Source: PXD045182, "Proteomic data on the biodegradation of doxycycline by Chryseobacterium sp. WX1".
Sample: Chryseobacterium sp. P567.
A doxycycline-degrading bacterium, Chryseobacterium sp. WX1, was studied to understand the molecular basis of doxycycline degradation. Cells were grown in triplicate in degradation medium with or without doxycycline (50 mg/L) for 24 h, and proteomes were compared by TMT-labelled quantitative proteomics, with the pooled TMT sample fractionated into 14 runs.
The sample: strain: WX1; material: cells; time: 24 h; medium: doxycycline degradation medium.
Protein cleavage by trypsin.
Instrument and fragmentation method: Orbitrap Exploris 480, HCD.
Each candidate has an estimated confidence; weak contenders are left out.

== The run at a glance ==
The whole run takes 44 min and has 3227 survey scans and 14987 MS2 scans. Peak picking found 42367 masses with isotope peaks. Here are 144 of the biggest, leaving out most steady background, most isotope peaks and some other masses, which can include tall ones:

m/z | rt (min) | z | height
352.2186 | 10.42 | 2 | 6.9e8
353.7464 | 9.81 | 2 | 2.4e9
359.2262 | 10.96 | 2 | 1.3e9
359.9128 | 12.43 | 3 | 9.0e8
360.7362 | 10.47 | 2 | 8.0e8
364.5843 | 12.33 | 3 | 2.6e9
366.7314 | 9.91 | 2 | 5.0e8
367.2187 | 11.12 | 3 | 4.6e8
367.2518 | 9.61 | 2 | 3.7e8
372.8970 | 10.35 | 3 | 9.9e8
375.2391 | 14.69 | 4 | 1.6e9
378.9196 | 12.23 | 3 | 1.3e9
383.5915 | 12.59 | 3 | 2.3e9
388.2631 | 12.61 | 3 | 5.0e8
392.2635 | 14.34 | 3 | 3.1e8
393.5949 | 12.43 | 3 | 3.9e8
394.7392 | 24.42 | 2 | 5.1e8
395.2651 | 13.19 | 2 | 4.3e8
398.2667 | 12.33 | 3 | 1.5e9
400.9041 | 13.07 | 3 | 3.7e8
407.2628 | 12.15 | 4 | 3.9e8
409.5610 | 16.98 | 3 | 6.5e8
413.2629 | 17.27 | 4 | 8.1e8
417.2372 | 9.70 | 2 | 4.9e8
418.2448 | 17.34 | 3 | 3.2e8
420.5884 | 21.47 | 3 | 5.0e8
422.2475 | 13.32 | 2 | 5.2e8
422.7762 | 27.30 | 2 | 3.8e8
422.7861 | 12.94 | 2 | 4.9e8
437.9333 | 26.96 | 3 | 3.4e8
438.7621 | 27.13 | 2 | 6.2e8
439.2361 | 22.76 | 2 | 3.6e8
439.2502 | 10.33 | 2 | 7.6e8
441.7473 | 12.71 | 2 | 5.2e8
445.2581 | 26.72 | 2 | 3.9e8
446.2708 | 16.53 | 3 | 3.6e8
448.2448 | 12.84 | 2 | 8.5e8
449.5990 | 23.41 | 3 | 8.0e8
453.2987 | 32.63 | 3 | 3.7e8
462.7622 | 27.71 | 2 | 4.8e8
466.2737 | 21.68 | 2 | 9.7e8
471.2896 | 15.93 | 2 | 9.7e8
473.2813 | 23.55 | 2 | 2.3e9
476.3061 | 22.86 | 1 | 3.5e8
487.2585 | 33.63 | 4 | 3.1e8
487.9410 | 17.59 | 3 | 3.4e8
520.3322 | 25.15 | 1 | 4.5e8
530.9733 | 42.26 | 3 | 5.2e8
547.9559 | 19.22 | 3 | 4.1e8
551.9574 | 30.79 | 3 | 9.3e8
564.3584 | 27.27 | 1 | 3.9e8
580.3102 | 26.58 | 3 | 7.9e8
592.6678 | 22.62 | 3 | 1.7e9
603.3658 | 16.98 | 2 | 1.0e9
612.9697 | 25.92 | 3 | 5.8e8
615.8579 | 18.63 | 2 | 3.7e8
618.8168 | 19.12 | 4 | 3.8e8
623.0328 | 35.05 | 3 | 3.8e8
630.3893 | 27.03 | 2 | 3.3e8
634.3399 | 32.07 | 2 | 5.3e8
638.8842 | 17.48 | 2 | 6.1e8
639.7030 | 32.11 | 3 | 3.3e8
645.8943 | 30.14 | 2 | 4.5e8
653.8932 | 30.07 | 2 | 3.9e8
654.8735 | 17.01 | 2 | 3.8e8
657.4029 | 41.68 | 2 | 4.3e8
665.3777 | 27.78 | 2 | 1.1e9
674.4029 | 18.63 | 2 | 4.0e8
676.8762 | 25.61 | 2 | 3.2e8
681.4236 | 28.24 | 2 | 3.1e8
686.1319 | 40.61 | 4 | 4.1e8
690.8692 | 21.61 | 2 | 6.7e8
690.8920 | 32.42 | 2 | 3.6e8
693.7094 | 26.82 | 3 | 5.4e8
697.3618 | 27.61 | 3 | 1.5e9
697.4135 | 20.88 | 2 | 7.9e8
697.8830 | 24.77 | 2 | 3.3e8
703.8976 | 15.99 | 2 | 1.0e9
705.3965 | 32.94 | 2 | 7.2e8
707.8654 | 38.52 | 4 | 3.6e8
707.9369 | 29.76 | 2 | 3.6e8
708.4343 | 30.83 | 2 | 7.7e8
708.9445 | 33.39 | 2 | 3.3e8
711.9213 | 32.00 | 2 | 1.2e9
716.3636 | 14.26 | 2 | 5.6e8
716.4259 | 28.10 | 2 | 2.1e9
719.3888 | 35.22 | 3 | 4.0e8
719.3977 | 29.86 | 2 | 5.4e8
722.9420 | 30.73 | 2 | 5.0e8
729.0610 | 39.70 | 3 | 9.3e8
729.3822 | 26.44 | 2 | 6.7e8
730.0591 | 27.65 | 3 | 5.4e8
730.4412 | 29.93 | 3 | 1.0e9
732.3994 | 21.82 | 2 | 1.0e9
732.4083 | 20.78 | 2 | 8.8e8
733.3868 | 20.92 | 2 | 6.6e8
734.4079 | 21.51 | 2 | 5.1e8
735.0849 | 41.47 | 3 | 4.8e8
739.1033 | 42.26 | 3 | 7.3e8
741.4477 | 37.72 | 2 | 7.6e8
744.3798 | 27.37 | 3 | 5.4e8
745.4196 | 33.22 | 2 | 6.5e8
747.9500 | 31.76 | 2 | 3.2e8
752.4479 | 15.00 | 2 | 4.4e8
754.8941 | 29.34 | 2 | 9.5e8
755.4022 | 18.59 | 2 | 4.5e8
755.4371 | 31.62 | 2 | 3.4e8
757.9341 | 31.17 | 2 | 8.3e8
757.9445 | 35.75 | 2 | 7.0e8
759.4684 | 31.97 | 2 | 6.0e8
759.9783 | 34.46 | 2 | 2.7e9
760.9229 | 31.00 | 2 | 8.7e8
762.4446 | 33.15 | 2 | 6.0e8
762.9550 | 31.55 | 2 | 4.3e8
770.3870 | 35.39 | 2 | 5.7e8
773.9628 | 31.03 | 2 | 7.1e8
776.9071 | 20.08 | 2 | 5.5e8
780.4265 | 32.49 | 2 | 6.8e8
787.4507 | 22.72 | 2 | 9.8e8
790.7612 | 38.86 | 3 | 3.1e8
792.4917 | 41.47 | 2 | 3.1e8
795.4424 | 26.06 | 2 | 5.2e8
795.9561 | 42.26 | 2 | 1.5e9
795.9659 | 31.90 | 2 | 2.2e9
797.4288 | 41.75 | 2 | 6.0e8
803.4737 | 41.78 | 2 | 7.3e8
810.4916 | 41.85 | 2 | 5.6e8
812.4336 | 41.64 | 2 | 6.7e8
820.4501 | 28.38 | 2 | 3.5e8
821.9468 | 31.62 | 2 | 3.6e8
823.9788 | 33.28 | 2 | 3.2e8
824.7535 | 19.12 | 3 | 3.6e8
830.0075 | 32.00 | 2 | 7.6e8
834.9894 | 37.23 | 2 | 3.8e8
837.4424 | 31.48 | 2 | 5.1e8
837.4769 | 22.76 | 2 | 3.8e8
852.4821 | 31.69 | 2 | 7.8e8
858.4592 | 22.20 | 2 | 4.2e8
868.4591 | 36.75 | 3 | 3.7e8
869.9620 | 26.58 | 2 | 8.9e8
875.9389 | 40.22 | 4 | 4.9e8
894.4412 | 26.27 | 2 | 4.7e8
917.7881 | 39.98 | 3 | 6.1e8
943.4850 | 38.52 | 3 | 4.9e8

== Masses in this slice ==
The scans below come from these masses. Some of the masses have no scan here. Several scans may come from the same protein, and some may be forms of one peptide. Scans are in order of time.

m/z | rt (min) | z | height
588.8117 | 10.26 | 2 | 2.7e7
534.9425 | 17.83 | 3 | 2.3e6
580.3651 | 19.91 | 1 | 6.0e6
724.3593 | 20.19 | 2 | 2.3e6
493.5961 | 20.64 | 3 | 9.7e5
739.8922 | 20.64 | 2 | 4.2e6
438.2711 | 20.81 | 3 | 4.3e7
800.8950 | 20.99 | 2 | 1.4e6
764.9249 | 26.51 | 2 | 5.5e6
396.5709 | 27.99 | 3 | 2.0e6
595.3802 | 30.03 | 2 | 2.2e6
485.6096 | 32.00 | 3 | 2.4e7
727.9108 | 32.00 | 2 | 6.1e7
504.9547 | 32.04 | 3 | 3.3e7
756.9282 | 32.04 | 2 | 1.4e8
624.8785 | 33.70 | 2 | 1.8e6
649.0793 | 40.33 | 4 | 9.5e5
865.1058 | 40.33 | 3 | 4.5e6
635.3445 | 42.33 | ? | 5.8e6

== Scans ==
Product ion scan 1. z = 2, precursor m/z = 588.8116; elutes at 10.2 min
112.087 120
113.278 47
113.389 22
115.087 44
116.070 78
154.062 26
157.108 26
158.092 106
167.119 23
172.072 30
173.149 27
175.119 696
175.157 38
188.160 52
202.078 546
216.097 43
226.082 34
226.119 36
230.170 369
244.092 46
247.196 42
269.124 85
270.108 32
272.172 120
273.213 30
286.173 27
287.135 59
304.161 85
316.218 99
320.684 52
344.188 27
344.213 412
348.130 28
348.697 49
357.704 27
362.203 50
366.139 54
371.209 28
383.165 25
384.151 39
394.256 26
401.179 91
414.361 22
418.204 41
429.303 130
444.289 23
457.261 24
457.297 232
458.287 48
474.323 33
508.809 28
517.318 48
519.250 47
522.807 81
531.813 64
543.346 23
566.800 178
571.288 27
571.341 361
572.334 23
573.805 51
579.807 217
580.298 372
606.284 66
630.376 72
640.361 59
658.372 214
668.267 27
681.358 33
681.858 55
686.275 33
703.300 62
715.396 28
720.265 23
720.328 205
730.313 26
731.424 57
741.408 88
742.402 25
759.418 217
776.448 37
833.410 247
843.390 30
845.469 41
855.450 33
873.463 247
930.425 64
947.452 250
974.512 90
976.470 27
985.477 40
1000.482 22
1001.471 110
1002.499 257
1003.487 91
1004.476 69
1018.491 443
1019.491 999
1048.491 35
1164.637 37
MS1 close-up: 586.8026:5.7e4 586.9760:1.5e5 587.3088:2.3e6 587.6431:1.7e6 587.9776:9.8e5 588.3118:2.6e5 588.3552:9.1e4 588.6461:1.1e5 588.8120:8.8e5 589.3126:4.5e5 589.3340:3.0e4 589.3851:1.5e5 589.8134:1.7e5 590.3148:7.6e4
Plausible peptides:
1) (tmt)-NINSTNER | very strong
From: 6-phosphofructokinase (AOB46_05370, A0A0N0ZZB5, Chryseobacterium indologenes)
Fragment assignments: 175.119 -> y1, 344.213 -> b1, 580.298 -> parent-NH3²⁺, 230.170 -> whole tag, 571.341 -> b3, 1002.499 -> b7, 833.410 -> y7, 873.463 -> b6, 457.297 -> b2, 759.418 -> b5, 579.807 -> parent-H2O²⁺, 658.372 -> b4, 720.328 -> y6, 429.303 -> a2, 112.087 -> immonium R-NH3, 158.092 -> y1-NH3, 316.218 -> a1, 401.179 -> y3-NH3, 974.512 -> a7, 741.408 -> b5-H2O, 304.161 -> y2, 630.376 -> a4, 606.284 -> y5, 703.300 -> y6-NH3, 287.135 -> y2-NH3, 640.361 -> b4-H2O, 731.424 -> a5, 519.250 -> y4, 244.092 -> NE internal, 216.097 -> TN internal, 418.204 -> y3, 845.469 -> a6, 985.477 -> b7-NH3, 226.082 -> NE-H2O internal, 855.450 -> b6-H2O, 157.108 -> y1-H2O, 543.346 -> a3

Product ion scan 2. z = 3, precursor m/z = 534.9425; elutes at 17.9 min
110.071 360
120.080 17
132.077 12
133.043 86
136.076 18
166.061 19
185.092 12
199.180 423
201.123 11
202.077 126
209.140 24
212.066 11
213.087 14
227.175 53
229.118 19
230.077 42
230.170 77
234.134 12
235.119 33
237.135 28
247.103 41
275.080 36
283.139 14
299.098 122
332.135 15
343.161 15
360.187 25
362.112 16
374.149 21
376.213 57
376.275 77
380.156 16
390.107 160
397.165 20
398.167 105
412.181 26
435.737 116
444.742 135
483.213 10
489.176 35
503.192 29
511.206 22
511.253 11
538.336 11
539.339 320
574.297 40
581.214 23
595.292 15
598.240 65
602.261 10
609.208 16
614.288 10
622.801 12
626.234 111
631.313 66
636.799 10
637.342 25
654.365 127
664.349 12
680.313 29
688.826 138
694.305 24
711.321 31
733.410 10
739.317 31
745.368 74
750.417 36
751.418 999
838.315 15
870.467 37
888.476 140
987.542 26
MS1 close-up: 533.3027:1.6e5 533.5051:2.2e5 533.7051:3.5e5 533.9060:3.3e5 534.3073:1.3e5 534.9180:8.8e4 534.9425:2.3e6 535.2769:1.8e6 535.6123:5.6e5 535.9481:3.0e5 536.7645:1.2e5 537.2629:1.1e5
Plausible peptides:
1) IIDNC(cam)VHPDYK(tmt) | very strong
From: Succinate CoA transferase (EU348_15530, A0A411DQ81, Chryseobacterium indologenes)
Fragment assignments: 751.418 -> y4, 199.180 -> a2, 110.071 -> immonium H, 539.339 -> y2, 390.107 -> DNC(cam) internal, 888.476 -> y5, 688.826 -> y9²⁺, 444.742 -> y5²⁺, 654.365 -> y3, 435.737 -> y5-H2O²⁺, 133.043 -> immonium C(cam), 376.275 -> y1, 230.170 -> whole tag, 745.368 -> y10²⁺, 631.313 -> y8²⁺, 376.213 -> y4²⁺, 227.175 -> b2, 230.077 -> DN internal, 574.297 -> y7²⁺, 870.467 -> y5-H2O, 275.080 -> NC(cam) internal, 489.176 -> DNC(cam)V internal, 235.119 -> HP internal, 680.313 -> y9-NH3²⁺, 503.192 -> IDNC(cam) internal, 237.135 -> VH internal, 987.542 -> y6, 637.342 -> y3-NH3, 209.140 -> VH-CO internal, 511.206 -> NC(cam)VH internal, 374.149 -> NC(cam)V internal, 397.165 -> C(cam)VH internal, 229.118 -> ID internal, 136.076 -> immonium Y, 343.161 -> IDN internal, 213.087 -> PD internal, 622.801 -> y8-NH3²⁺, 185.092 -> PD-CO internal, 201.123 -> ID-CO internal, 733.410 -> y4-H2O

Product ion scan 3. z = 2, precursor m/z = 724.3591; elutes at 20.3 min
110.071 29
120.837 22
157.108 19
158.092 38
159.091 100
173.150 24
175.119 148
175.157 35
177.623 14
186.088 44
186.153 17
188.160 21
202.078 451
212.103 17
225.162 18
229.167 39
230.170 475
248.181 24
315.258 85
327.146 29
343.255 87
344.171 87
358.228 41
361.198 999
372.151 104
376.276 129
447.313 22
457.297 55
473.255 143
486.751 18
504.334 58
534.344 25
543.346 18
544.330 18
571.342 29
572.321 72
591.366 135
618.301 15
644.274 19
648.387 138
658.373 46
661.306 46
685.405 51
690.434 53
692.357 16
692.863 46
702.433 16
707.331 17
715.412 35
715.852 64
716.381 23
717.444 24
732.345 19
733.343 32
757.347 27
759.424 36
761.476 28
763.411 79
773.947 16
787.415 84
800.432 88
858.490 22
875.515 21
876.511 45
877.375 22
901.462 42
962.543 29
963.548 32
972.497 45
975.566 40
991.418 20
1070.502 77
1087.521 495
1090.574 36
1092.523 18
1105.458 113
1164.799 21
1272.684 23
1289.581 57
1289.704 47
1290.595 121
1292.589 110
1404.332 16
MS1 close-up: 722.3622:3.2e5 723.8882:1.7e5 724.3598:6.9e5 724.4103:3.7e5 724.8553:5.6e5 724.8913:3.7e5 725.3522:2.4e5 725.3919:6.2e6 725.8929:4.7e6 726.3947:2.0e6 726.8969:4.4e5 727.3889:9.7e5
Plausible peptides:
1) (tmt)-INNSENADWR | very strong
From: MvdC family ATP-grasp ribosomal peptide maturase (EU348_03710, A0A411DIZ2, Chryseobacterium indologenes)
Fragment assignments: 361.198 -> y2, 1087.521 -> b8, 230.170 -> whole tag, 175.119 -> y1, 1105.458 -> y9, 159.091 -> immonium W, 344.171 -> y2-NH3, 343.255 -> b1, 315.258 -> a1, 787.415 -> b5, 1070.502 -> b8-NH3, 715.852 -> parent-NH3²⁺, 457.297 -> b2, 661.306 -> y5, 658.373 -> b4, 972.497 -> b7, 186.088 -> NA internal, 901.462 -> b6, 158.092 -> y1-NH3, 759.424 -> a5, 571.342 -> b3, 877.375 -> y7, 991.418 -> y8, 644.274 -> y5-NH3, 157.108 -> y1-H2O, 543.346 -> a3

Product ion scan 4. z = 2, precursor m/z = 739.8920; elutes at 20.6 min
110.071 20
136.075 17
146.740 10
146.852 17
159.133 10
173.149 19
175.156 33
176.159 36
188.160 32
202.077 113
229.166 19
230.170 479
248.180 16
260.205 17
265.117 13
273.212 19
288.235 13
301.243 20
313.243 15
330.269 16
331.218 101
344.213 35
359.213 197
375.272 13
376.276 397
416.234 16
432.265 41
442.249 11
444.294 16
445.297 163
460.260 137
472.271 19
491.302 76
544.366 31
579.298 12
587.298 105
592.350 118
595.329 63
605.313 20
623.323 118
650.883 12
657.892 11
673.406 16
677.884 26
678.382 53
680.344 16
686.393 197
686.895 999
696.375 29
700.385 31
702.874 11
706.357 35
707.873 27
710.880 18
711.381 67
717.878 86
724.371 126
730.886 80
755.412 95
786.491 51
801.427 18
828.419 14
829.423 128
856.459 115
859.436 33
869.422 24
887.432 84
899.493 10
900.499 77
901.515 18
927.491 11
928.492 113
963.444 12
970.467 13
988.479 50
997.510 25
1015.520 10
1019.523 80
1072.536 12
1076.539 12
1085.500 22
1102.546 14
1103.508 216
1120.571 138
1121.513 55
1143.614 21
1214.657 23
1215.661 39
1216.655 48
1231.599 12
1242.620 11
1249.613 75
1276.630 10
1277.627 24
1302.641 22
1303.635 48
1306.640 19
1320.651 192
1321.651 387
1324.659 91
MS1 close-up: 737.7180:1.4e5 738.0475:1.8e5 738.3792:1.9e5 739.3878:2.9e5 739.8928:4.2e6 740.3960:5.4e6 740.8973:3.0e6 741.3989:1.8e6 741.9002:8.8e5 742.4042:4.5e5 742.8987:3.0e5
Plausible peptides:
1) (tmt)-ETYTYTDK(tmt) | very strong
From: DUF4595 domain-containing protein (EU348_19390, A0A411DS83, Chryseobacterium indologenes)
Fragment assignments: 230.170 -> whole tag, 376.276 -> y1, 1103.508 -> b7, 359.213 -> b1, 1120.571 -> y7, 460.260 -> b2, 724.371 -> b4, 592.350 -> y3, 623.323 -> b3, 856.459 -> y5, 331.218 -> a1, 755.412 -> y4, 887.432 -> b5, 1019.523 -> y6, 730.886 -> parent-H2O²⁺, 491.302 -> y2, 595.329 -> a3, 988.479 -> b6, 432.265 -> a2, 706.357 -> b4-H2O, 859.436 -> a5, 696.375 -> a4, 869.422 -> b5-H2O, 1085.500 -> b7-H2O, 605.313 -> b3-H2O, 136.075 -> immonium Y, 970.467 -> b6-H2O, 442.249 -> b2-H2O

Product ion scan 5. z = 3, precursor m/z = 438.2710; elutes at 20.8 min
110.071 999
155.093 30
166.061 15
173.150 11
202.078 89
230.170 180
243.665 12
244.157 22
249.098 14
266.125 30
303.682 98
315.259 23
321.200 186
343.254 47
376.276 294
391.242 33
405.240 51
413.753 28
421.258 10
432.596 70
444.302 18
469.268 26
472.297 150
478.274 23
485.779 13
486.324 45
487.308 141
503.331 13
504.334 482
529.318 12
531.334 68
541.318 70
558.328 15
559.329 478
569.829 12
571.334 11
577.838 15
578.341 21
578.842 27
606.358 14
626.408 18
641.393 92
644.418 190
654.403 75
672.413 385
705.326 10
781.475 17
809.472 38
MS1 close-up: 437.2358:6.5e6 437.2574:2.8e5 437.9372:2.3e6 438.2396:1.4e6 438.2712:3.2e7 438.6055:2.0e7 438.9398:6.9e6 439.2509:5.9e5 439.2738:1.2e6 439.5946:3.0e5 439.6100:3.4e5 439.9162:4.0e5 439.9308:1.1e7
Plausible peptides:
1) (tmt)-LESLHQK(tmt) | moderate
From: a variant or close relative of Succinate CoA transferase (EU348_15530, A0A411DQ81, Chryseobacterium indologenes), if the peptide is right
Fragment assignments: 110.071 -> immonium H, 504.334 -> y2, 559.329 -> b3, 672.413 -> b4, 376.276 -> y1, 644.418 -> a4, 321.200 -> y3²⁺, 230.170 -> whole tag, 472.297 -> b2, 487.308 -> y2-NH3, 641.393 -> y3, 654.403 -> b4-H2O, 432.596 -> parent-NH3³⁺, 541.318 -> b3-H2O, 531.334 -> a3, 405.240 -> b5²⁺, 343.254 -> b1, 486.324 -> y2-H2O, 809.472 -> b5, 266.125 -> HQ internal, 469.268 -> b6²⁺, 315.259 -> a1, 244.157 -> y2-NH3²⁺, 444.302 -> a2, 781.475 -> a5, 485.779 -> y6²⁺, 421.258 -> y5²⁺

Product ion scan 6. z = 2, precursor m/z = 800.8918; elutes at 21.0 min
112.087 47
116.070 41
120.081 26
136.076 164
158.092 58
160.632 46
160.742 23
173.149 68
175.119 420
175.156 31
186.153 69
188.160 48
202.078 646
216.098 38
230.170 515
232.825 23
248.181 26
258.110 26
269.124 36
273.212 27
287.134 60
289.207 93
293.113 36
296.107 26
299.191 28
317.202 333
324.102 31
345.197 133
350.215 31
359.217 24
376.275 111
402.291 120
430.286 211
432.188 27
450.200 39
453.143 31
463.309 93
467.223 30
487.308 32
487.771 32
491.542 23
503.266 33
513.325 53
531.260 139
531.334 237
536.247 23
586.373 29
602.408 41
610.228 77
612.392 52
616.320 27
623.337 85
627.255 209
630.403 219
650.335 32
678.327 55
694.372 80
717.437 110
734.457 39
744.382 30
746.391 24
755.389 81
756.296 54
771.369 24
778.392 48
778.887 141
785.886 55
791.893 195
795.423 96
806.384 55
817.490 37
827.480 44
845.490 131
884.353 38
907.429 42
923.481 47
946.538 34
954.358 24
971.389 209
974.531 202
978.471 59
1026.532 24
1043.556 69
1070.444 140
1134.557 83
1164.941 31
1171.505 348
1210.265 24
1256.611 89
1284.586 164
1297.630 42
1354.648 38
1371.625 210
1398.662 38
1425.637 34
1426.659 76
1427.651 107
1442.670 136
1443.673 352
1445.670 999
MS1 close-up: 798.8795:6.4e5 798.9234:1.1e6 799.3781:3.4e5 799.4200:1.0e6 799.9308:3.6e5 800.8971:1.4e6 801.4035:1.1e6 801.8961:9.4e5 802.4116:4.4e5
Plausible peptides:
1) (tmt)-SITVSQEC(cam)YER | very strong
From: Succinate CoA transferase (EU348_15530, A0A411DQ81, Chryseobacterium indologenes)
Fragment assignments: 230.170 -> whole tag, 175.119 -> y1, 1171.505 -> y9, 317.202 -> b1, 531.334 -> b3, 630.403 -> b4, 430.286 -> b2, 971.389 -> y7, 627.255 -> y4, 974.531 -> b7, 791.893 -> parent-H2O²⁺, 1284.586 -> y10, 136.076 -> immonium Y, 1070.444 -> y8, 845.490 -> b6, 402.291 -> a2, 717.437 -> b5, 1427.651 -> b10 iso1, 289.207 -> a1, 1134.557 -> b8, 610.228 -> y4-NH3, 1426.659 -> b10, 287.134 -> y2-NH3, 158.092 -> y1-NH3, 756.296 -> y5, 513.325 -> b3-H2O, 612.392 -> b4-H2O, 112.087 -> immonium R-NH3, 827.480 -> b6-H2O, 1297.630 -> b9, 602.408 -> a4, 450.200 -> y3-NH3, 884.353 -> y6, 216.098 -> SQ internal, 293.113 -> YE internal, 946.538 -> a7, 324.102 -> C(cam)Y internal, 453.143 -> EC(cam)Y internal, 467.223 -> y3, 296.107 -> C(cam)Y-CO internal, 258.110 -> QE internal, 954.358 -> y7-NH3

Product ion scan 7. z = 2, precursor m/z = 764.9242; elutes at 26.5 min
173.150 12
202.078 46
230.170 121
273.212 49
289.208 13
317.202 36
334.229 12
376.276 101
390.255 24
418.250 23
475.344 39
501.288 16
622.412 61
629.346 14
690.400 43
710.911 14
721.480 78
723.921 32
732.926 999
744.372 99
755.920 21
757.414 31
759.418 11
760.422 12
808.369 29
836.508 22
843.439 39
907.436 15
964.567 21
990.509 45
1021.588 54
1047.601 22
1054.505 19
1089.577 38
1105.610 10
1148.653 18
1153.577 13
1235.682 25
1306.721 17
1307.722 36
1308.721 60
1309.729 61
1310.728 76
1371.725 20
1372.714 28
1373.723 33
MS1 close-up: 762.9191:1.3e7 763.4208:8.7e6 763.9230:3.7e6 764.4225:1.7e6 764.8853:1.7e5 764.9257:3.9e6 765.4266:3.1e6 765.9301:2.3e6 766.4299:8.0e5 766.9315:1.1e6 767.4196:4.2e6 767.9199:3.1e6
Plausible peptides:
1) (tmt)-STM(ox)QDVFVK(tmt) | very strong
From: YceI family protein (EG352_21565, A0AAD0Z3Z6, Chryseobacterium indologenes)
Fragment assignments: 732.926 -> parent-CH4SO²⁺, 230.170 -> whole tag, 376.276 -> y1, 744.372 -> b5-CH4SO, 721.480 -> y4, 622.412 -> y3, 990.509 -> b7-CH4SO, 843.439 -> b6-CH4SO, 475.344 -> y2, 1089.577 -> b8-CH4SO, 317.202 -> b1, 808.369 -> b5, 390.255 -> a2, 418.250 -> b2, 836.508 -> y5, 1047.601 -> y7-CH4SO, 964.567 -> y6, 755.920 -> parent-H2O²⁺, 1054.505 -> b7, 1148.653 -> y8-CH4SO, 501.288 -> b3-CH4SO, 907.436 -> b6, 629.346 -> b4-CH4SO, 289.208 -> a1, 1153.577 -> b8

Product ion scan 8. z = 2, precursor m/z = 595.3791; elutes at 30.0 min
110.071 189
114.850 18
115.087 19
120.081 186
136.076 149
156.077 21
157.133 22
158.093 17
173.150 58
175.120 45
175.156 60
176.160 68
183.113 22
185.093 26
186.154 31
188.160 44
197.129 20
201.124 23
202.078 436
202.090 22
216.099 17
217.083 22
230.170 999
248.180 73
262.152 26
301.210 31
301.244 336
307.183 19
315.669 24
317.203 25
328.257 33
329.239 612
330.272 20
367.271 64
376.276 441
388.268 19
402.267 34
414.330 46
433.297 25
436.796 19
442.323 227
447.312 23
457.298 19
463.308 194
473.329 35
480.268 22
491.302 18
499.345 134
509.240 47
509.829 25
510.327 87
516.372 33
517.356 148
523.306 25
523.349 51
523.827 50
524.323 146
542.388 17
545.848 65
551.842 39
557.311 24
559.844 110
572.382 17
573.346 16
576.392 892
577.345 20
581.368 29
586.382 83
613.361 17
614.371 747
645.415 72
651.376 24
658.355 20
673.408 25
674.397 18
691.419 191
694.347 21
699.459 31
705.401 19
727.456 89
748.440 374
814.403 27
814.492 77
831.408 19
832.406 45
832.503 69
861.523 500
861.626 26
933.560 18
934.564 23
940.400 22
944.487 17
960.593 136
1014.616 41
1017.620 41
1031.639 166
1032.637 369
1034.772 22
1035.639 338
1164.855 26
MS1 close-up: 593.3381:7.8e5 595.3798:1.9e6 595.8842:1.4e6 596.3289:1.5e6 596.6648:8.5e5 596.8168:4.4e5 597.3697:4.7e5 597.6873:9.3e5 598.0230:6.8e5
Plausible peptides:
1) (tmt)-VLGN(deam)LSK(tmt) | very strong
From: Succinate CoA transferase (EU348_15530, A0A411DQ81, Chryseobacterium indologenes)
Fragment assignments: 230.170 -> whole tag, 576.392 -> y3, 614.371 -> b4, 329.239 -> b1, 861.523 -> y6, 376.276 -> y1, 748.440 -> y5, 301.244 -> a1, 442.323 -> b2, 463.308 -> y2, 691.419 -> y4, 499.345 -> b3, 727.456 -> b5, 586.382 -> parent-H2O²⁺, 814.492 -> b6, 414.330 -> a2, 699.459 -> a5, 673.408 -> y4-H2O, 201.124 -> LS internal, 183.113 -> LS-H2O internal, 674.397 -> y4-NH3

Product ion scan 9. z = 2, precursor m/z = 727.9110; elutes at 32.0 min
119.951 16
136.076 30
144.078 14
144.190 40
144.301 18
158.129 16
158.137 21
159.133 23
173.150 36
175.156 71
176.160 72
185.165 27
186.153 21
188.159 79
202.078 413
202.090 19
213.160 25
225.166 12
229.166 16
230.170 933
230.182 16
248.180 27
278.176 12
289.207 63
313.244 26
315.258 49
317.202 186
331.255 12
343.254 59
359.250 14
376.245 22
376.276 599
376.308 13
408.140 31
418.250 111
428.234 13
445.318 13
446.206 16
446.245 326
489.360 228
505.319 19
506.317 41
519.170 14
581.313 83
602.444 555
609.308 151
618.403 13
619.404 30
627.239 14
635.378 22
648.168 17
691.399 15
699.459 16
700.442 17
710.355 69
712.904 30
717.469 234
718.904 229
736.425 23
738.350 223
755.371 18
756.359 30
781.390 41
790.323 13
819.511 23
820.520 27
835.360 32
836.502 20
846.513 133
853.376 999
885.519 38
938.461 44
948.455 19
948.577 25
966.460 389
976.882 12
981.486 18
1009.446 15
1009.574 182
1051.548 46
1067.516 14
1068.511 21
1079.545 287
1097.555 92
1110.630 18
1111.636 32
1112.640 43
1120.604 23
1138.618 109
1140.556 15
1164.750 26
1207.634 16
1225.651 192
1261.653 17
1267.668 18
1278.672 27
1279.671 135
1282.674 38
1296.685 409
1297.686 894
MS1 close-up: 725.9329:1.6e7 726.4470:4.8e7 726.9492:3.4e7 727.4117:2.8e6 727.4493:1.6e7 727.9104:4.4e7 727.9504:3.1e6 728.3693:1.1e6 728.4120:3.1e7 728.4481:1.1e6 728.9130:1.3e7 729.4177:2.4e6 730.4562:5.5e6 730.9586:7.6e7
Plausible peptides:
1) (tmt)-SEYEDLLK(tmt) | very strong
From: Signal peptide peptidase SppA (sppA, A0A411DK62, Chryseobacterium indologenes)
Fragment assignments: 853.376 -> b5, 230.170 -> whole tag, 376.276 -> y1, 602.444 -> y3, 966.460 -> b6, 446.245 -> b2, 1079.545 -> b7, 717.469 -> y4, 718.904 -> parent-H2O²⁺, 489.360 -> y2, 738.350 -> b4, 317.202 -> b1, 1009.574 -> y6, 609.308 -> b3, 846.513 -> y5, 418.250 -> a2, 1138.618 -> y7, 581.313 -> a3, 710.355 -> a4, 289.207 -> a1, 1051.548 -> a7, 938.461 -> a6, 835.360 -> b5-H2O, 408.140 -> YED internal, 136.076 -> immonium Y, 1120.604 -> y7-H2O, 948.455 -> b6-H2O, 700.442 -> y4-NH3, 699.459 -> y4-H2O, 359.250 -> y1-NH3, 428.234 -> b2-H2O

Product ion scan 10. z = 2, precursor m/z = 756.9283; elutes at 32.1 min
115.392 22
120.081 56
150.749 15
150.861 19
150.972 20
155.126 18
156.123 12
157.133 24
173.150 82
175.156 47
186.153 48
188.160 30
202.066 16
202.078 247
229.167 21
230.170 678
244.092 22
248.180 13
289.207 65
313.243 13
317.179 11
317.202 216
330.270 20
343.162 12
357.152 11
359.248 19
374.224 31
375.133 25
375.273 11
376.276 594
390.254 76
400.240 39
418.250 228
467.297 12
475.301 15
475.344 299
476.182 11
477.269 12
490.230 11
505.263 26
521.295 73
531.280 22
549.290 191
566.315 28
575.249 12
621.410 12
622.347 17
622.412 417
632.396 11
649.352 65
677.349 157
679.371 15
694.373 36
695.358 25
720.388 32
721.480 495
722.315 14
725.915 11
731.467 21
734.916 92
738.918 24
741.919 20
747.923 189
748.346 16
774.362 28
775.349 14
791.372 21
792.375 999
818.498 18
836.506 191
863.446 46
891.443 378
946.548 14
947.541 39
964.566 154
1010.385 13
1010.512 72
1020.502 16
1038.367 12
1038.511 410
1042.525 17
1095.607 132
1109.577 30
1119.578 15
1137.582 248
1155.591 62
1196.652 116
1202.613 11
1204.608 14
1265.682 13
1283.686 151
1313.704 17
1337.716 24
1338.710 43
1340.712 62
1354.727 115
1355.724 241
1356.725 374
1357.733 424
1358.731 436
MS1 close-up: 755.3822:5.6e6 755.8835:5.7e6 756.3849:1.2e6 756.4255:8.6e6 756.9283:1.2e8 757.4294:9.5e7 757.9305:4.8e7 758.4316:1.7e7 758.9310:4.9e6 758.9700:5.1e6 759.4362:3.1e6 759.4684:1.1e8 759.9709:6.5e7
Against scan 7, this peptide measures about 15.99 Da lighter. Recurring here: that scan's b1, b2, y1, y2, y3, y4, y5 and y6. Moved by the same mass: that scan's b5 to 792.375, b6 to 891.443, b7 to 1038.511, b8 to 1137.582.
Plausible peptides:
1) (tmt)-STMQDVFVK(tmt) | very strong
From: YceI family protein (EG352_21565, A0AAD0Z3Z6, Chryseobacterium indologenes)
Fragment assignments: 792.375 -> b5, 230.170 -> whole tag, 376.276 -> y1, 721.480 -> y4, 622.412 -> y3, 1038.511 -> b7, 891.443 -> b6, 475.344 -> y2, 1137.582 -> b8, 418.250 -> b2, 317.202 -> b1, 549.290 -> b3, 836.506 -> y5, 747.923 -> parent-H2O²⁺, 677.349 -> b4, 964.566 -> y6, 1095.607 -> y7, 1196.652 -> y8, 390.254 -> a2, 521.295 -> a3, 1010.512 -> a7, 289.207 -> a1, 649.352 -> a4, 120.081 -> immonium F, 863.446 -> a6, 947.541 -> y6-NH3, 400.240 -> b2-H2O, 774.362 -> b5-H2O, 375.133 -> MQD internal, 531.280 -> b3-H2O, 244.092 -> QD internal, 359.248 -> y1-NH3, 818.498 -> y5-H2O, 1020.502 -> b7-H2O, 1119.578 -> b8-H2O, 946.548 -> y6-H2O, 775.349 -> b5-NH3, 343.162 -> QDV internal, 476.182 -> TMQD internal, 490.230 -> QDVF internal

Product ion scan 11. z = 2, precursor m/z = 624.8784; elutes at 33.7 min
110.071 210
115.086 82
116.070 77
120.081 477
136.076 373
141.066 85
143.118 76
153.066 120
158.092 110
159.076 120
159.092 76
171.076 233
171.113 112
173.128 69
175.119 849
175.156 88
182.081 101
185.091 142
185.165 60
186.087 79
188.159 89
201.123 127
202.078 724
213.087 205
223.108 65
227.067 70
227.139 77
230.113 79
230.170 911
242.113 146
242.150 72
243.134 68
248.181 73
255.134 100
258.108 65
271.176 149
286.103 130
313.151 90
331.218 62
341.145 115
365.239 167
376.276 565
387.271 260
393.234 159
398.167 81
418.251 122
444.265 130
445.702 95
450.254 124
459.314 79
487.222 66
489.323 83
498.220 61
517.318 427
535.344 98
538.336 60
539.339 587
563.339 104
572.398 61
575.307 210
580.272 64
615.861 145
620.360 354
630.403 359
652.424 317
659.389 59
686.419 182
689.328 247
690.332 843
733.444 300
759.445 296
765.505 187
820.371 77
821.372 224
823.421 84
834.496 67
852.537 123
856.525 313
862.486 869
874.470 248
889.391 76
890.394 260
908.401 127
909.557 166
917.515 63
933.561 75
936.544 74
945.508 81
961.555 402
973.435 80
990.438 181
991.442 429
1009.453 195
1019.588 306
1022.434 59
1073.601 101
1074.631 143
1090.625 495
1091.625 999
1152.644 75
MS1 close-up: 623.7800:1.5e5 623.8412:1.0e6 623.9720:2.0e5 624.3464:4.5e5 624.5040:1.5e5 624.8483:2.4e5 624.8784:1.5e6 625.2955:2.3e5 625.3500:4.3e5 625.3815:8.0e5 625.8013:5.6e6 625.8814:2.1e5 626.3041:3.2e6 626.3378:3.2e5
Plausible peptides:
1) (tmt)-YGIGIEVIR | very strong
From: Signal peptide peptidase SppA (sppA, A0A411DK62, Chryseobacterium indologenes)
Fragment assignments: 230.170 -> whole tag, 862.486 -> b6, 175.119 -> y1, 961.555 -> b7, 136.076 -> immonium Y, 620.360 -> b4, 856.525 -> y8, 733.444 -> b5, 387.271 -> y3, 686.419 -> y6, 365.239 -> a1, 393.234 -> b1, 271.176 -> y2-NH3, 1074.631 -> b8, 450.254 -> b2, 158.092 -> y1-NH3, 563.339 -> b3, 535.344 -> a3, 933.561 -> a7, 834.496 -> a6

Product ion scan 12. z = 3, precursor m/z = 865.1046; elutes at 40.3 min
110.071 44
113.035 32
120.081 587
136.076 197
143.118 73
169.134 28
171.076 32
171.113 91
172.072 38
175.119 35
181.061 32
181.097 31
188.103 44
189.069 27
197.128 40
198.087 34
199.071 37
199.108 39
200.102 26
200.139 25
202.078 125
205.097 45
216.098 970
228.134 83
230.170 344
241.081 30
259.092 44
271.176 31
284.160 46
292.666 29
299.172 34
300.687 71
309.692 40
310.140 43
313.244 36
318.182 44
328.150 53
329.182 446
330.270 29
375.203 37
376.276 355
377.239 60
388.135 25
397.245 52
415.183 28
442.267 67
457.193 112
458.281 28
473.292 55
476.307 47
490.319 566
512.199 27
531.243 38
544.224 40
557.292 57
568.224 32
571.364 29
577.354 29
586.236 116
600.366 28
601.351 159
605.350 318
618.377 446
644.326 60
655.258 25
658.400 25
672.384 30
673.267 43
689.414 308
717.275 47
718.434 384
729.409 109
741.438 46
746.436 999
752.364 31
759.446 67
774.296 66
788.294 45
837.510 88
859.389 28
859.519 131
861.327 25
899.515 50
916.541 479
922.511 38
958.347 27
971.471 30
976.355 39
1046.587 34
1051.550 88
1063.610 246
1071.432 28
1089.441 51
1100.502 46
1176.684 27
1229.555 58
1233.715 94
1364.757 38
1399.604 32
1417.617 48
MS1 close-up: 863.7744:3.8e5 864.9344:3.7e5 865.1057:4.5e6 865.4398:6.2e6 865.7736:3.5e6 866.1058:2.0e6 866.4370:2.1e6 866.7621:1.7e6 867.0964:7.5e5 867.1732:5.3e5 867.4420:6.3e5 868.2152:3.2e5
Plausible peptides:
1) TNIIDSPTEEEMGLFGIGAQNK(tmt) | very strong
From: Signal peptide peptidase SppA (sppA, A0A411DK62, Chryseobacterium indologenes)
Fragment assignments: 746.436 -> y5, 216.098 -> b2, 120.081 -> immonium F, 490.319 -> y2, 916.541 -> y7, 329.182 -> b3, 618.377 -> y3, 376.276 -> y1, 230.170 -> whole tag, 689.414 -> y4, 1063.610 -> y8, 601.351 -> y3-NH3, 859.519 -> y6, 586.236 -> PTEEE internal, 457.193 -> PTEE internal, 729.409 -> y5-NH3, 1233.715 -> y10, 171.113 -> GL internal, 228.134 -> NI internal, 143.118 -> GL-CO internal, 442.267 -> b4, 644.326 -> b6, 1229.555 -> b11, 557.292 -> b5, 473.292 -> y2-NH3, 328.150 -> PTE internal, 899.515 -> y7-NH3, 1417.617 -> b13, 717.275 -> PTEEEM internal, 1100.502 -> b10, 205.097 -> FG internal, 259.092 -> EE internal, 318.182 -> GLF internal, 188.103 -> a2, 310.140 -> PTE-H2O internal, 309.692 -> y3²⁺, 199.108 -> PT internal, 1364.757 -> y11, 375.203 -> GLFG internal, 199.071 -> b2-NH3, 198.087 -> b2-H2O, 1046.587 -> y8-NH3, 299.172 -> GIGA internal, 1399.604 -> b13-H2O, 181.097 -> PT-H2O internal, 971.471 -> b9, 241.081 -> EE-H2O internal, 672.384 -> y4-NH3, 600.366 -> y3-H2O, 415.183 -> SPTE internal, 189.069 -> MG internal, 1176.684 -> y9, 200.102 -> AQ internal, 388.135 -> EEE internal, 200.139 -> NI-CO internal

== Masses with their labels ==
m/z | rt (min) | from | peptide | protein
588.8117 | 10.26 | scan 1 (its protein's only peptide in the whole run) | (tmt)-NINSTNER | 6-phosphofructokinase (A0A0N0ZZB5) (rests on one peptide)
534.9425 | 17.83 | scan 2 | IIDNC(cam)VHPDYK(tmt) | Succinate CoA transferase (A0A411DQ81)
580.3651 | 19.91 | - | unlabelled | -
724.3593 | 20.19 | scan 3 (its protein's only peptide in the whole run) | (tmt)-INNSENADWR | MvdC family ATP-grasp ribosomal peptide maturase (A0A411DIZ2) (rests on one peptide)
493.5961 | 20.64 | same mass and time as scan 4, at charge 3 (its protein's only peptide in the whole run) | (tmt)-ETYTYTDK(tmt) | DUF4595 domain-containing protein (A0A411DS83) (rests on one peptide)
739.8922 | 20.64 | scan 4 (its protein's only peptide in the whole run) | (tmt)-ETYTYTDK(tmt) | DUF4595 domain-containing protein (A0A411DS83) (rests on one peptide)
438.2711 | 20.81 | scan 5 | (tmt)-LESLHQK(tmt) (uncertain) | a variant or close relative of Succinate CoA transferase (A0A411DQ81), if the peptide is right
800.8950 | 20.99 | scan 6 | (tmt)-SITVSQEC(cam)YER | Succinate CoA transferase (A0A411DQ81)
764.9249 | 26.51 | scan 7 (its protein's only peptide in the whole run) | (tmt)-STM(ox)QDVFVK(tmt) | YceI family protein (A0AAD0Z3Z6) (rests on one peptide)
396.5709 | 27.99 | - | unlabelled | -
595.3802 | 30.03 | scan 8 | (tmt)-VLGN(deam)LSK(tmt) | Succinate CoA transferase (A0A411DQ81)
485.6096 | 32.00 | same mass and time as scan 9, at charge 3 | (tmt)-SEYEDLLK(tmt) | sppA
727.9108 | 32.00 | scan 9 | (tmt)-SEYEDLLK(tmt) | sppA
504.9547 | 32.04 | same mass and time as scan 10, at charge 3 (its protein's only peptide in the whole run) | (tmt)-STMQDVFVK(tmt) | YceI family protein (A0AAD0Z3Z6) (rests on one peptide)
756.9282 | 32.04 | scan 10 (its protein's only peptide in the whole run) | (tmt)-STMQDVFVK(tmt) | YceI family protein (A0AAD0Z3Z6) (rests on one peptide)
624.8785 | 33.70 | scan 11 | (tmt)-YGIGIEVIR | sppA
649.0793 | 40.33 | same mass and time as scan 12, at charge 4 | TNIIDSPTEEEMGLFGIGAQNK(tmt) | sppA
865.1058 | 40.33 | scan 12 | TNIIDSPTEEEMGLFGIGAQNK(tmt) | sppA
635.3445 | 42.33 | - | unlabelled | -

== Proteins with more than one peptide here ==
- Scans 2, 6 and 8: 3 peptides of Succinate CoA transferase (EU348_15530, A0A411DQ81, Chryseobacterium indologenes). These scans cover residues 309-326 and 446-456 of its 503 residues. Scan 5 may belong here too.
- Scans 9, 11 and 12: 3 peptides of Signal peptide peptidase SppA (sppA, A0A411DK62, Chryseobacterium indologenes). These scans cover residues 55-76, 178-186 and 264-271 of its 585 residues.